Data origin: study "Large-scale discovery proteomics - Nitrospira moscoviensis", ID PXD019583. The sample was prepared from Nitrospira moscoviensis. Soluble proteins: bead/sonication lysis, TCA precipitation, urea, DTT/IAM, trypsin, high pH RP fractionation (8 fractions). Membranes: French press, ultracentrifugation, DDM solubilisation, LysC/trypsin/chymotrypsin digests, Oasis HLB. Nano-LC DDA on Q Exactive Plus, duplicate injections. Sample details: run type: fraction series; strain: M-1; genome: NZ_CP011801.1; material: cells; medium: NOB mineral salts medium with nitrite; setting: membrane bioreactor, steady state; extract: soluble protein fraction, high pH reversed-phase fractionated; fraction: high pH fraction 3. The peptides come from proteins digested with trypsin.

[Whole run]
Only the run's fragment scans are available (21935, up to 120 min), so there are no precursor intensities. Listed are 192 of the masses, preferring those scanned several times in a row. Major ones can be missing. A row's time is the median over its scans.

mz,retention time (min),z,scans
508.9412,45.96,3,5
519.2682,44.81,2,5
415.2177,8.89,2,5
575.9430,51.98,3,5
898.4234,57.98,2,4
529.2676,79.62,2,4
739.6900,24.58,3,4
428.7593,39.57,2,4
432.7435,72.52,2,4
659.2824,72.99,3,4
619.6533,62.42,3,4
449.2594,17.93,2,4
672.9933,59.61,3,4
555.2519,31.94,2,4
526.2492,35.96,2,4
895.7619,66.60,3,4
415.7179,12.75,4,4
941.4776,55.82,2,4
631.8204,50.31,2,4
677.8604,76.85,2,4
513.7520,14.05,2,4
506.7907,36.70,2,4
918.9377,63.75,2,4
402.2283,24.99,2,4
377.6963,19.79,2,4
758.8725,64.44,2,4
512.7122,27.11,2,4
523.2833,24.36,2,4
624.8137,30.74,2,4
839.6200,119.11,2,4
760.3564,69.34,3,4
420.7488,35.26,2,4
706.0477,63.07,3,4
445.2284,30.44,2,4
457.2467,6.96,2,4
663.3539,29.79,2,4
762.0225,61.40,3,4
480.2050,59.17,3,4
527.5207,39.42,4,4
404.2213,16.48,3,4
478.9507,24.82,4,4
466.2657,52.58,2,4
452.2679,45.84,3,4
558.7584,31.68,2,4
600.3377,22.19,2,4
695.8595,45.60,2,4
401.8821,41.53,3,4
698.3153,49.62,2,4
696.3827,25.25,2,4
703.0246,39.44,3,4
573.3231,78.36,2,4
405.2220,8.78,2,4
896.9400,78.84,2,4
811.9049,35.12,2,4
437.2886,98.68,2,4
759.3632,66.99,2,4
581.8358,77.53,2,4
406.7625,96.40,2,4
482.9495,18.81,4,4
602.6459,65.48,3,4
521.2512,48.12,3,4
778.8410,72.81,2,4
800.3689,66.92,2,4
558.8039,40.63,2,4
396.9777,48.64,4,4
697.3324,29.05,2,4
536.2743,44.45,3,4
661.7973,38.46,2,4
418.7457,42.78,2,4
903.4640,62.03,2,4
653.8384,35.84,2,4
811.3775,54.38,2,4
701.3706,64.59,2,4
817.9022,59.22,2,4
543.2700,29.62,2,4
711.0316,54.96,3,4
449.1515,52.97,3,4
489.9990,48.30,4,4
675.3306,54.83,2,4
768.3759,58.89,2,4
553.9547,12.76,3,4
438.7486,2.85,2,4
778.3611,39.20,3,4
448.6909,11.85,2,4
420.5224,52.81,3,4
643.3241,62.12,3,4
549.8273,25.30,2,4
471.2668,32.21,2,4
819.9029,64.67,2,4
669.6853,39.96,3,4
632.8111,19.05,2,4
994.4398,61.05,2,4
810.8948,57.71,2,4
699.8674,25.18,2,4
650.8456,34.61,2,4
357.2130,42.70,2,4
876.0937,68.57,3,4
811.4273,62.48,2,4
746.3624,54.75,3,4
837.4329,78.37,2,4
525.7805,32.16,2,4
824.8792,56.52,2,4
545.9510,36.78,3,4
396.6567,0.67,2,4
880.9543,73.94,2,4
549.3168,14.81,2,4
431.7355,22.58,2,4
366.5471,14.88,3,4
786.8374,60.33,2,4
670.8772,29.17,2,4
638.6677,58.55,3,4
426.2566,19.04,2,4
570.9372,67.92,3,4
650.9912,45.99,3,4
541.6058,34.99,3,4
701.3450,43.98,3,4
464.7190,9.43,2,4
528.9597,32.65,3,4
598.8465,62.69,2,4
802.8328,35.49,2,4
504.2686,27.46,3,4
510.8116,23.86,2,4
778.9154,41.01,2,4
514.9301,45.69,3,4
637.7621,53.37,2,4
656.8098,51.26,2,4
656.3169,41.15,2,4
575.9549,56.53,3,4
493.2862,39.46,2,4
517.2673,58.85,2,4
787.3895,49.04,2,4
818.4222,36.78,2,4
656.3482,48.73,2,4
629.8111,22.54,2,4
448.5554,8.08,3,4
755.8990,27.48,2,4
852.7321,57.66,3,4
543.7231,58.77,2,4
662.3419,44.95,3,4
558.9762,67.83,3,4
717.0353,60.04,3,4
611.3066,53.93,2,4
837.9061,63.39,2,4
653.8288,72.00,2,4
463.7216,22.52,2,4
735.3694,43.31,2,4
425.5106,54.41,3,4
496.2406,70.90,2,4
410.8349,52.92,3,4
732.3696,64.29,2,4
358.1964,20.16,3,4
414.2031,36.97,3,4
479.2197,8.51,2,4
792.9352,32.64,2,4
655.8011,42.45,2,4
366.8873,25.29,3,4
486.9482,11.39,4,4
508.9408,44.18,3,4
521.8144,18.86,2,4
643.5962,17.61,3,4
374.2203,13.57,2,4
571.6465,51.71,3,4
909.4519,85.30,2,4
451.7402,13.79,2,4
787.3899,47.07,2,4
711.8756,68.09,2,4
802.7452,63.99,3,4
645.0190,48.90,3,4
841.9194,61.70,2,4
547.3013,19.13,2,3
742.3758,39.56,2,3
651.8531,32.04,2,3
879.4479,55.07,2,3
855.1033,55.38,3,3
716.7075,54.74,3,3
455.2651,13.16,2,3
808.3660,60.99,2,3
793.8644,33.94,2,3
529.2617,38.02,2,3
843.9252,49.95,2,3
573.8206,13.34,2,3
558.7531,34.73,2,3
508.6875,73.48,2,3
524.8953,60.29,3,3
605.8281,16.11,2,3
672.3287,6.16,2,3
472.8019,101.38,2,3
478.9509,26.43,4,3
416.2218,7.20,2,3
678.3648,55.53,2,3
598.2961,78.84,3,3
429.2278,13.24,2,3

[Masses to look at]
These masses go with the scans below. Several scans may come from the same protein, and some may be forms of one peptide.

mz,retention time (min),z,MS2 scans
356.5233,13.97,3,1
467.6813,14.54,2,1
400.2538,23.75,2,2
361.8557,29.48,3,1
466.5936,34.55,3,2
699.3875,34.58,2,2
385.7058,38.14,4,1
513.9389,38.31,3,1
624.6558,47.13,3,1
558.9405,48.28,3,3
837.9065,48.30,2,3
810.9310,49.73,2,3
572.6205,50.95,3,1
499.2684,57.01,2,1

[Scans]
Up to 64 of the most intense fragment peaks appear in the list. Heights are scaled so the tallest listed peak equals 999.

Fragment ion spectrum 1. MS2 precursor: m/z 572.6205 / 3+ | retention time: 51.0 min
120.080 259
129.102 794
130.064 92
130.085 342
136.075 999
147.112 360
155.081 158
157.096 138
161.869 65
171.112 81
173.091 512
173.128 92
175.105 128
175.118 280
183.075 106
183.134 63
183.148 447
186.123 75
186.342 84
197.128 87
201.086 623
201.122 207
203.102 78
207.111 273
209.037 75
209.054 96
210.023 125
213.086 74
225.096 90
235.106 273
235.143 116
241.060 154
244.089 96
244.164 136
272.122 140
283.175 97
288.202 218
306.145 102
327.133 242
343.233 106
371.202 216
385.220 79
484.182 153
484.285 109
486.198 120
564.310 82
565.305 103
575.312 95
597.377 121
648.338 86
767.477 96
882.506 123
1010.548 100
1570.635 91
Plausible peptides:
1. AEAYAEAGADAVLIHSK (confidence 99%)
From: Phosphoenolpyruvate mutase (pepM, A0A0K2G853)
Fragment matches: 136.075: imm Y; 129.102: y1-18; 201.086: b2; 173.091: a2; 147.112: y1; 130.085: y1-17; 371.202: y3; 272.122: b3; 882.506: y8; 597.377: y5; 484.285: y4; 183.075: b2-18; 306.145: internal AYA; 1010.548: y10; 244.089: internal GAD; 767.477: y7

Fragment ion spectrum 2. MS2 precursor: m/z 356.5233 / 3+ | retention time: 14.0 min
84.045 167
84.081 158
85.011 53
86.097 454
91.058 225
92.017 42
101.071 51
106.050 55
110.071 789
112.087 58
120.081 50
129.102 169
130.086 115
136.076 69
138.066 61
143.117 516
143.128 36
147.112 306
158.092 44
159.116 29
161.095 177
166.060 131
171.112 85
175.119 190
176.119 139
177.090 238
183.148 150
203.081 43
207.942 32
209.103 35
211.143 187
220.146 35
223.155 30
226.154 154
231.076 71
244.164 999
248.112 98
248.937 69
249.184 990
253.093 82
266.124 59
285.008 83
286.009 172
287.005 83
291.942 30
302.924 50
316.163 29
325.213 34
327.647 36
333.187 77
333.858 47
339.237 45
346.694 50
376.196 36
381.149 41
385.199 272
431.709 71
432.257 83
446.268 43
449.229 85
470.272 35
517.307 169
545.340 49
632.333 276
Plausible peptides:
1. AVGAHDALSAR (confidence 99%)
From: Phosphoenolpyruvate mutase (pepM, A0A0K2G853)
Fragment matches: 110.071: imm H; 143.117: a2; 86.097: imm L/I; 632.333: y6; 385.199: y7^2; 175.119: y1; 517.307: y5; 171.112: b2; 449.229: y9^2; 333.187: y3; 266.124: internal GAH; 112.087: imm R-17; 158.092: y1-17; 446.268: y4; 381.149: internal GAHD; 376.196: y7-18^2; 316.163: y3-17

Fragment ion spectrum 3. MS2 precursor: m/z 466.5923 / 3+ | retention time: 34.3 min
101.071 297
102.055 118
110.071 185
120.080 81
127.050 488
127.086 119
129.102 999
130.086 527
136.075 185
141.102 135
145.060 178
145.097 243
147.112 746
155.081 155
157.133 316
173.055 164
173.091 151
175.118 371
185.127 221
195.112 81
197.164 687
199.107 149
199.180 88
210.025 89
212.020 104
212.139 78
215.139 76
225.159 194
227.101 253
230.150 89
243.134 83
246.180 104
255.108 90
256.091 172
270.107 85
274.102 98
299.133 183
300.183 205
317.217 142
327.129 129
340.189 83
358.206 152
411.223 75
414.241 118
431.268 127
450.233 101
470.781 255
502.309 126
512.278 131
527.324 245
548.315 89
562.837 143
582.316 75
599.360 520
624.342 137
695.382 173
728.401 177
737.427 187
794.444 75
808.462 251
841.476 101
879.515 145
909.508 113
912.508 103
Plausible peptides:
1. GDTAILARPADAVK (confidence 99%)
From: Arsenate reductase (arsC, A0A0K2GC24)
Fragment matches: 129.102: y1-18; 147.112: y1; 130.086: y1-17; 470.781: y9^2; 527.324: y10^2; 145.060: a2; 256.091: b3-18; 173.055: b2; 562.837: y11^2; 317.217: y3; 327.129: b4-18; 414.241: y8^2; 246.180: y2; 274.102: b3

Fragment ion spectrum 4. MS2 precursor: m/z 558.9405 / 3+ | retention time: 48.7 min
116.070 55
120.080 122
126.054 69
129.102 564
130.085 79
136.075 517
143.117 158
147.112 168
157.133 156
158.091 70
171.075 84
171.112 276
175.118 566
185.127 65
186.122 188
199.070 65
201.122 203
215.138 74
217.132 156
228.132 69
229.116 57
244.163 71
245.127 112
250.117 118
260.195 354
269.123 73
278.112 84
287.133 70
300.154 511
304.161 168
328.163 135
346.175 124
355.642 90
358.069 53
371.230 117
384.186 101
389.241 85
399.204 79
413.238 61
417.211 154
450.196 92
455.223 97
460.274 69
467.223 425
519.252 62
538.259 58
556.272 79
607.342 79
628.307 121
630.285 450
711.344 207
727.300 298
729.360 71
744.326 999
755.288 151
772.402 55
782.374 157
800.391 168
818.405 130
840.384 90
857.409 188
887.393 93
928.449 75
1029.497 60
Plausible peptides:
1. ESGKPFTAINYYER (confidence 99%)
From: Arsenate reductase (arsC, A0A0K2GC24)
Fragment matches: 744.326: y5; 175.118: y1; 136.075: imm Y; 630.285: y4; 467.223: y3; 727.300: y5-17; 186.122: internal GK; 857.409: y6; 800.391: b8-18; 304.161: y2; 217.132: internal PF-28; 157.133: internal AI-28; 417.211: internal PFTA; 328.163: internal PFT-18; 818.405: b8; 346.175: internal PFT; 120.080: imm F; 628.307: b6-18; 250.117: internal NY-28; 245.127: internal PF; 384.186: b4-18; 450.196: y3-17; 840.384: y6-17; 278.112: internal NY; 928.449: y7; 729.360: b7-18; 158.091: y1-17; 287.133: y2-17; 228.132: internal IN; 185.127: internal AI; 199.070: b2-18; 1029.497: y8

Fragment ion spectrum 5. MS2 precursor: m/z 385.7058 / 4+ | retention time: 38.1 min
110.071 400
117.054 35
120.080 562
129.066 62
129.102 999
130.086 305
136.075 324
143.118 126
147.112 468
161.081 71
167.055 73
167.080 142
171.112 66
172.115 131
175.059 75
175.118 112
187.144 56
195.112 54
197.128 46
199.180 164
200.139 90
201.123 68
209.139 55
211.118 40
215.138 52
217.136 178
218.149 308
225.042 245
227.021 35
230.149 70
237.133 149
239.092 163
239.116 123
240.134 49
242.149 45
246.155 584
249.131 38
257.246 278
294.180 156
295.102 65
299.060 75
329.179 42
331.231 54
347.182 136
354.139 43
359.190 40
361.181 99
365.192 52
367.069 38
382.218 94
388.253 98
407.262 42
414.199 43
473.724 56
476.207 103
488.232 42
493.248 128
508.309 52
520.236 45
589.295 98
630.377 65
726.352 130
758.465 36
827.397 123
Plausible peptides:
1. TKEEMYKELGLAK (confidence 99%)
From: Arsenate reductase (arsC, A0A0K2GC24)
Fragment matches: 129.102: y1-18; 147.112: y1; 136.075: imm Y; 218.149: y2; 130.086: y1-17; 388.253: y4; 200.139: y2-18; 230.149: b2; 201.123: y2-17; 630.377: y6; 331.231: y3; 242.149: internal GLA; 520.236: b8^2; 488.232: b4; 359.190: b3; 758.465: y7
Apparently also in the isolation window: MLIDTHTHLDDAR (4+, m/z 385.19): 175.118: y1; 246.155: y2; 361.181: y3; 476.207: y4; 726.352: y6; 827.397: y7

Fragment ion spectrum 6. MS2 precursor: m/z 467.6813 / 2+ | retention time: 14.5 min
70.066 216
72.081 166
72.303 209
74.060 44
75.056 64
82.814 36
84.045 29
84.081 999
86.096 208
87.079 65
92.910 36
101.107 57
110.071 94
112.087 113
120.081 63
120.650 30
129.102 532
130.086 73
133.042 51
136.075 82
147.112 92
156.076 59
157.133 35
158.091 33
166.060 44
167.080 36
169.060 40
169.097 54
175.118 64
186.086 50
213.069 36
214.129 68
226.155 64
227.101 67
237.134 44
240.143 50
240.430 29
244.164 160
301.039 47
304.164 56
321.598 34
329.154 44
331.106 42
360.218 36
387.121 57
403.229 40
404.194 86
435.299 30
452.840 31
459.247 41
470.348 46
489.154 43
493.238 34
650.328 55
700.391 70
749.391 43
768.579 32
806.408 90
Plausible peptides: no reliable match

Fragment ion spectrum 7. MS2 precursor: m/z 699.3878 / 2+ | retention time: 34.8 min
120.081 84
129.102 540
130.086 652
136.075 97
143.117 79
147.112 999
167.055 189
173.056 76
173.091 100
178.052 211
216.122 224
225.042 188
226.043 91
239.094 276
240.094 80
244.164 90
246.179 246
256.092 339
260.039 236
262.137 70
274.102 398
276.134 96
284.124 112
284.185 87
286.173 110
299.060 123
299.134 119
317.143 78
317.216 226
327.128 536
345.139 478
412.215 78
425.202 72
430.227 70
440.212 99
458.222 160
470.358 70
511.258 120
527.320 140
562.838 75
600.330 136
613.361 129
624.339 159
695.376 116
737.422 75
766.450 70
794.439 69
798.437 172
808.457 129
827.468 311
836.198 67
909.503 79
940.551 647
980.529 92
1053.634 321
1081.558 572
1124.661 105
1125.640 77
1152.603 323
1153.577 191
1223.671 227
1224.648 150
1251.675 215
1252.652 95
The same neutral mass as scan 3, in a different charge state and at about the same time. Recurring here: scan 3's b2, b3, y1, y2, y3, y10^2 and y11^2.
Plausible peptides:
1. GDTAILARPADAVK (confidence 99%)
From: Arsenate reductase (arsC, A0A0K2GC24)
Fragment matches: 147.112: y1; 130.086: y1-17; 940.551: y9; 1081.558: b11; 129.102: y1-18; 327.128: b4-18; 345.139: b4; 274.102: b3; 256.092: b3-18; 1152.603: b12; 1053.634: y10; 827.468: y8; 246.179: y2; 317.216: y3; 798.437: b8; 458.222: b5; 527.320: y10^2; 600.330: y6; 613.361: y12^2; 284.124: internal PAD; 286.173: internal TAI; 1124.661: y11; 173.091: internal TA; 440.212: b5-18; 317.143: a4; 173.056: b2; 562.838: y11^2; 430.227: a5

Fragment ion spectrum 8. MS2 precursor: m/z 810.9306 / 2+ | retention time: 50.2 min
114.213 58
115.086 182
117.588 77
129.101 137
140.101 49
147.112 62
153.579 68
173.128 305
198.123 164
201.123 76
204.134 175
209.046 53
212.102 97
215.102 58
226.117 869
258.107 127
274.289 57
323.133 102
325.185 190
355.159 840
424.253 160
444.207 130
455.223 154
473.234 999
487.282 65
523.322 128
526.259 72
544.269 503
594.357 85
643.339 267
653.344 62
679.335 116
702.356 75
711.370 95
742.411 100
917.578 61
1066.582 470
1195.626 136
Plausible peptides:
1. TVPQEPNLVVAPGDGK (confidence 99%)
From: Phosphatidylserine decarboxylase proenzyme (psd, A0A0K2G8J0)
Fragment matches: 473.234: y5; 226.117: internal PQ; 355.159: internal PQE; 544.269: y6; 1066.582: y11; 173.128: a2; 643.339: y7; 325.185: internal VPQ; 204.134: y2; 198.123: internal PQ-28; 424.253: internal PNLV; 455.223: y5-18; 129.101: y1-18; 1195.626: y12; 523.322: internal PNLVV; 258.107: internal QE; 679.335: internal PQEPNL; 742.411: y8; 212.102: internal PN; 594.357: internal PNLVVA; 201.123: b2; 702.356: y14-17^2; 526.259: y6-18; 147.112: y1; 653.344: y13-18^2

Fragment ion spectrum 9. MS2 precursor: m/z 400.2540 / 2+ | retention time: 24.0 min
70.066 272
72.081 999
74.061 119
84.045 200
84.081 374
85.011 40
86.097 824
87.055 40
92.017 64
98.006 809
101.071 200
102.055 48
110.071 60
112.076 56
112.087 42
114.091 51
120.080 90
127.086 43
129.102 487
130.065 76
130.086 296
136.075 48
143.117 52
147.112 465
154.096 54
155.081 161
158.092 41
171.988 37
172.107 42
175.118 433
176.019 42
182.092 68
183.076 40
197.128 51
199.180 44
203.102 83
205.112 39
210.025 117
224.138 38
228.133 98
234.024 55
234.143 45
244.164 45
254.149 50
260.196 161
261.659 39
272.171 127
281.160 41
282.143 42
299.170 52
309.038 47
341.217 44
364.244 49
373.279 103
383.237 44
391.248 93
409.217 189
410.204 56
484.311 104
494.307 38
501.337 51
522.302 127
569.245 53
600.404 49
Plausible peptides:
1. QAVQLLK (confidence 99%)
From: Arsenate reductase (arsC, A0A0K2GC24)
Fragment matches: 72.081: imm V; 86.097: imm L/I; 129.102: y1-18; 147.112: y1; 84.081: imm K-17; 130.086: y1-17; 84.045: imm Q-17; 101.071: a1; 409.217: b4-18; 260.196: y2; 522.302: b5-18; 484.311: y4-17; 373.279: y3; 228.133: internal VQ; 391.248: precursor-18^2; 182.092: b2-18; 410.204: b4-17; 299.170: b3; 501.337: y4; 600.404: y5; 341.217: internal VQL; 282.143: b3-17; 172.107: a2; 281.160: b3-18; 183.076: b2-17

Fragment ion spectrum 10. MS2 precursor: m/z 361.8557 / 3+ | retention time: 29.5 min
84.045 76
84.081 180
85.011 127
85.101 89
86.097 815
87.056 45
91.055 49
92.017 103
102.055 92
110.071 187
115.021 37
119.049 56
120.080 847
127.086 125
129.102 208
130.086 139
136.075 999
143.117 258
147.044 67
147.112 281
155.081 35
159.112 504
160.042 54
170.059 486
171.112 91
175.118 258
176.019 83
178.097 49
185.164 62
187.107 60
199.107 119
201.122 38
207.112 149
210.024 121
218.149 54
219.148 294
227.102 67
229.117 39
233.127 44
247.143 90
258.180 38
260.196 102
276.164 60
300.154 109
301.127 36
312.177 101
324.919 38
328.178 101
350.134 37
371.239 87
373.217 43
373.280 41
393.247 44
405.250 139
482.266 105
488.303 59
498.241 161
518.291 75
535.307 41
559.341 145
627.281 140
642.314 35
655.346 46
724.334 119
Plausible peptides:
1. FVIPEGEHR (confidence 98%)
From: Phosphoenolpyruvate mutase (pepM, A0A0K2G853)
Fragment matches: 120.080: imm F; 86.097: imm L/I; 219.148: a2; 175.118: y1; 110.071: imm H; 498.241: y4; 627.281: y5; 724.334: y6; 312.177: y2; 102.055: imm E; 247.143: b2; 84.045: imm E-18

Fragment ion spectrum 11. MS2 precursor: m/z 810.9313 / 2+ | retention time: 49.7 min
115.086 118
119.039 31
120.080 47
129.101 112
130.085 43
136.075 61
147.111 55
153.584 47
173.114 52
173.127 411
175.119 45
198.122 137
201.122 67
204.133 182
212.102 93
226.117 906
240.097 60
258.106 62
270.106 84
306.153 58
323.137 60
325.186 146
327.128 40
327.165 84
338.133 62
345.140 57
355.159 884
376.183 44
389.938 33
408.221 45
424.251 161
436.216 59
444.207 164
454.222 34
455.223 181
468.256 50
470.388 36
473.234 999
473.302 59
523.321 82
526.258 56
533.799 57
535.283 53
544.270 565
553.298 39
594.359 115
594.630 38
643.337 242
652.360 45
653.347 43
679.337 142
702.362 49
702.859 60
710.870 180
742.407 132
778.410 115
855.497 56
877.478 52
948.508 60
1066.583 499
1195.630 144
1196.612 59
The same precursor as scan 8 and at about the same time. The peaks in common include scan 8's y1, y2, y5, y6, y7, y8, y11 and y12.
Plausible peptides:
1. TVPQEPNLVVAPGDGK (confidence 99%)
From: Phosphatidylserine decarboxylase proenzyme (psd, A0A0K2G8J0)
Fragment matches: 473.234: y5; 226.117: internal PQ; 355.159: internal PQE; 544.270: y6; 1066.583: y11; 173.127: a2; 643.337: y7; 204.133: y2; 455.223: y5-18; 710.870: y14^2; 424.251: internal PNLV; 325.186: internal VPQ; 1195.630: y12; 679.337: internal PQEPNL; 198.122: internal PQ-28; 742.407: y8; 594.359: internal PNLVVA; 129.101: y1-18; 212.102: internal PN; 270.106: internal PGD; 523.321: internal PNLVV; 201.122: b2; 258.106: internal QE; 240.097: internal QE-18; 702.859: y14-17^2 isotope; 533.799: y11^2; 855.497: y9; 526.258: y6-18; 147.111: y1; 702.362: y14-17^2; 408.221: b4-18; 376.183: y4; 653.347: y13-18^2; 130.085: y1-17; 327.128: internal PGDG

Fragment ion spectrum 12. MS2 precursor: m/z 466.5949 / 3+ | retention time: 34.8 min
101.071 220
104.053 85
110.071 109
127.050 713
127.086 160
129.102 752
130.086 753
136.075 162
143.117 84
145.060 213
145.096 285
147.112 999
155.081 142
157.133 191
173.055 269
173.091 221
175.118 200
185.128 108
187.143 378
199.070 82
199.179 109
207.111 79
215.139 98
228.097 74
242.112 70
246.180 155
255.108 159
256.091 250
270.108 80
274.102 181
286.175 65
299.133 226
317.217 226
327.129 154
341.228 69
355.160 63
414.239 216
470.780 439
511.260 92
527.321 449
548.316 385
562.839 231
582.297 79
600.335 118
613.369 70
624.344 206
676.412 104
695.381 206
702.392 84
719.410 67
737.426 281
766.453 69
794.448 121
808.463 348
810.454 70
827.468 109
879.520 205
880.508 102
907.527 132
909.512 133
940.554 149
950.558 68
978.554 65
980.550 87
Same neutral mass as scan 7, in a different charge state and at about the same time. Shared peaks include scan 7's y2, y3, y6, y8, y9, y10^2, y11^2 and y12^2.
Plausible peptides:
1. GDTAILARPADAVK (confidence 99%)
From: Arsenate reductase (arsC, A0A0K2GC24)
Fragment matches: 147.112: y1; 130.086: y1-17; 129.102: y1-18; 527.321: y10^2; 470.780: y9^2; 145.096: internal TA-28; 173.055: b2; 256.091: b3-18; 562.839: y11^2; 317.217: y3; 173.091: internal TA; 414.239: y8^2; 145.060: a2; 157.133: internal AI-28; 274.102: b3; 246.180: y2; 327.129: b4-18; 940.554: y9; 155.081: internal TA-18; 600.335: y6; 827.468: y8; 185.128: internal AI; 613.369: y12^2; 341.228: internal LAR; 286.175: internal TAI; 355.160: internal PADA

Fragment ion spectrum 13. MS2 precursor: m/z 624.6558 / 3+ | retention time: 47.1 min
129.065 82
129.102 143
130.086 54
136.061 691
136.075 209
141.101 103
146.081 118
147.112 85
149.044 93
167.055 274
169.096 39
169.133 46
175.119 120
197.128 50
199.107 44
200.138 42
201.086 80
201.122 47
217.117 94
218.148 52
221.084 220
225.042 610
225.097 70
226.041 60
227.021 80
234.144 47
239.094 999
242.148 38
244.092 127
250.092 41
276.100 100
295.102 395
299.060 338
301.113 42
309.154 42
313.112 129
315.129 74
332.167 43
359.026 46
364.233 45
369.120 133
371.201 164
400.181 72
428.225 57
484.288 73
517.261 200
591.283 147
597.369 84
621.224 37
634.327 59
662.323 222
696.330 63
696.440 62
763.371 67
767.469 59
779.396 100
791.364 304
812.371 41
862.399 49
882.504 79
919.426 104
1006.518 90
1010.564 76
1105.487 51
Compared with scan 1, the neutral mass is about 156.11 Da heavier. Shared peaks include that scan's y1, y3, y4, y5, y7, y8 and y10. Shifted by that mass: that scan's b3 to 428.225 (b4 here).
Plausible peptides:
1. RAEAYAEAGADAVLIHSK (confidence 99%)
From: Phosphoenolpyruvate mutase (pepM, A0A0K2G853)
Fragment matches: 791.364: b7; 662.323: b6; 136.075: imm Y; 371.201: y3; 591.283: b5; 129.102: y1-18; 244.092: internal GAD; 919.426: b9; 217.117: y2-17; 147.112: y1; 597.369: y5; 882.504: y8; 1010.564: y10; 315.129: internal AGAD; 484.288: y4; 763.371: a7; 696.440: y6; 634.327: a6; 767.469: y7; 428.225: b4; 130.086: y1-17; 1105.487: b11; 862.399: b8; 234.144: y2; 364.233: internal LIH

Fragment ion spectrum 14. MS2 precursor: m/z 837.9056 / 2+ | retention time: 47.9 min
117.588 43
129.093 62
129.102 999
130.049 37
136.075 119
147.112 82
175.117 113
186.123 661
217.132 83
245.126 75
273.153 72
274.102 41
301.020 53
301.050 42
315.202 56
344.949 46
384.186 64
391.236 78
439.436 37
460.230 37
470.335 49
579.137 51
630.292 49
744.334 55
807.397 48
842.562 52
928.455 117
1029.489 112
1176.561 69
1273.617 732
Same neutral mass as scan 4, at another charge. The peaks in common include that scan's y1, y4, y5, y7 and y8.
Plausible peptides:
1. ESGKPFTAINYYER (confidence 99%)
From: Arsenate reductase (arsC, A0A0K2GC24)
Fragment matches: 1273.617: y10; 136.075: imm Y; 928.455: y7; 175.117: y1; 1029.489: y8; 273.153: internal SGK; 1176.561: y9; 384.186: b4-18; 744.334: y5; 630.292: y4; 274.102: b3

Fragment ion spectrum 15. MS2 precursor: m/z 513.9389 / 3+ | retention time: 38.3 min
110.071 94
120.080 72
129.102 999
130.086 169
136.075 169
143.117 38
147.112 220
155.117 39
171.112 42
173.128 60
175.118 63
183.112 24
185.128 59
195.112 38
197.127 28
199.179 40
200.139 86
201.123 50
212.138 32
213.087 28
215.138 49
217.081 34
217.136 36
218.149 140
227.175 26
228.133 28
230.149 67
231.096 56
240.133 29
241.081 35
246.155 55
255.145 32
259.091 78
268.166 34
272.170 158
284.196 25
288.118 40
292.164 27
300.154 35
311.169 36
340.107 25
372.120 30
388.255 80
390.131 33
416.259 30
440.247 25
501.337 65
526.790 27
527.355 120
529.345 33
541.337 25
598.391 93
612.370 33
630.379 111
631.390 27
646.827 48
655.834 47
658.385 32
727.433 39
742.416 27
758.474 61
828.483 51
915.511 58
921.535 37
Same neutral mass as scan 5, at another charge and at about the same time. Recurring here: scan 5's b2, y1, y2, y4, y6 and y7.
Plausible peptides:
1. TKEEMYKELGLAK (confidence 99%)
From: Arsenate reductase (arsC, A0A0K2GC24)
Fragment matches: 129.102: y1-18; 147.112: y1; 130.086: y1-17; 136.075: imm Y; 218.149: y2; 630.379: y6; 200.139: y2-18; 388.255: y4; 230.149: b2; 501.337: y5; 758.474: y7; 201.123: y2-17; 646.827: y11-18^2; 655.834: y11^2; 921.535: y8; 300.154: internal ELG; 612.370: y6-18; 390.131: internal EEM; 212.138: b2-18; 372.120: internal EEM-18; 526.790: y9^2; 284.196: internal LGL
Apparently also in the isolation window: LSTEAPGLIK (2+, m/z 514.80): 527.355: y5; 598.391: y6; 727.433: y7; 828.483: y8; 915.511: y9

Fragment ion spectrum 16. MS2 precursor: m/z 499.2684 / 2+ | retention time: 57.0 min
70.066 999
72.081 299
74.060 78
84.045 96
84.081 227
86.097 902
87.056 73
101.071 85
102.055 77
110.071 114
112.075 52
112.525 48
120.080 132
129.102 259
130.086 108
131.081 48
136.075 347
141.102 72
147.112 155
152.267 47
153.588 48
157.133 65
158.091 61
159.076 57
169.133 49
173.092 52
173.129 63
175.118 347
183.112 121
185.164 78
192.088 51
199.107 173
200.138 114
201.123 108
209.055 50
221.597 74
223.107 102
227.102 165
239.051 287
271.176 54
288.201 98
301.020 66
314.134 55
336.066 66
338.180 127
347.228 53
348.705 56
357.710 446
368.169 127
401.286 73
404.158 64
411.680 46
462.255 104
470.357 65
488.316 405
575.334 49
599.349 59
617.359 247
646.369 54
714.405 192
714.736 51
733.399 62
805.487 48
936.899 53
Plausible peptides:
1. (pyro)-QTAPESLLR (confidence 99%)
From: Tll0287-like domain-containing protein (NITMOv2_1386, A0A0K2GA34)
Fragment matches: 70.066: imm P; 86.097: imm L/I; 357.710: y6^2; 488.316: y4; 175.118: y1; 617.359: y5; 714.405: y6; 199.107: internal PE-28; 227.102: internal PE; 183.112: internal SL-18; 201.123: internal SL; 288.201: y2; 84.045: a1; 101.071: imm Q; 74.060: imm T; 102.055: imm E; 401.286: y3; 173.129: internal SL-28; 158.091: y1-17; 599.349: y5-18; 348.705: y6-18^2; 314.134: internal PES; 271.176: y2-17; 173.092: internal TA

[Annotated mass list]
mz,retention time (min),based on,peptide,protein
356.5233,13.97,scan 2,AVGAHDALSAR,pepM
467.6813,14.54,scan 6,not assigned,-
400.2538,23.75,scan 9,QAVQLLK,arsC
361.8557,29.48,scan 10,FVIPEGEHR,pepM
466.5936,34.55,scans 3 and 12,GDTAILARPADAVK,arsC
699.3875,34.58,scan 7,GDTAILARPADAVK,arsC
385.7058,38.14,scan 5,TKEEMYKELGLAK,arsC
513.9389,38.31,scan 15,TKEEMYKELGLAK,arsC
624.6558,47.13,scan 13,RAEAYAEAGADAVLIHSK,pepM
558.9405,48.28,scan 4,ESGKPFTAINYYER,arsC
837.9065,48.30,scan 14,ESGKPFTAINYYER,arsC
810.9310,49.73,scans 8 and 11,TVPQEPNLVVAPGDGK,psd
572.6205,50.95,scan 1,AEAYAEAGADAVLIHSK,pepM
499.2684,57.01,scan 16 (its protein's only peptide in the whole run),(pyro)-QTAPESLLR,Tll0287-like domain-containing protein (A0A0K2GA34) (rests on one peptide)

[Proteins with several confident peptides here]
- Scans 1, 2, 10 and 13: 4 peptides of Phosphoenolpyruvate mutase (pepM, A0A0K2G853). These scans cover residues 19-29, 172-189 and 452-460 of its 559 residues.
- Scans 3, 4, 5, 7, 9, 12, 14 and 15: 4 peptides of Arsenate reductase (arsC, A0A0K2GC24). These scans cover residues 17-37, 61-73 and 100-113 of its 116 residues.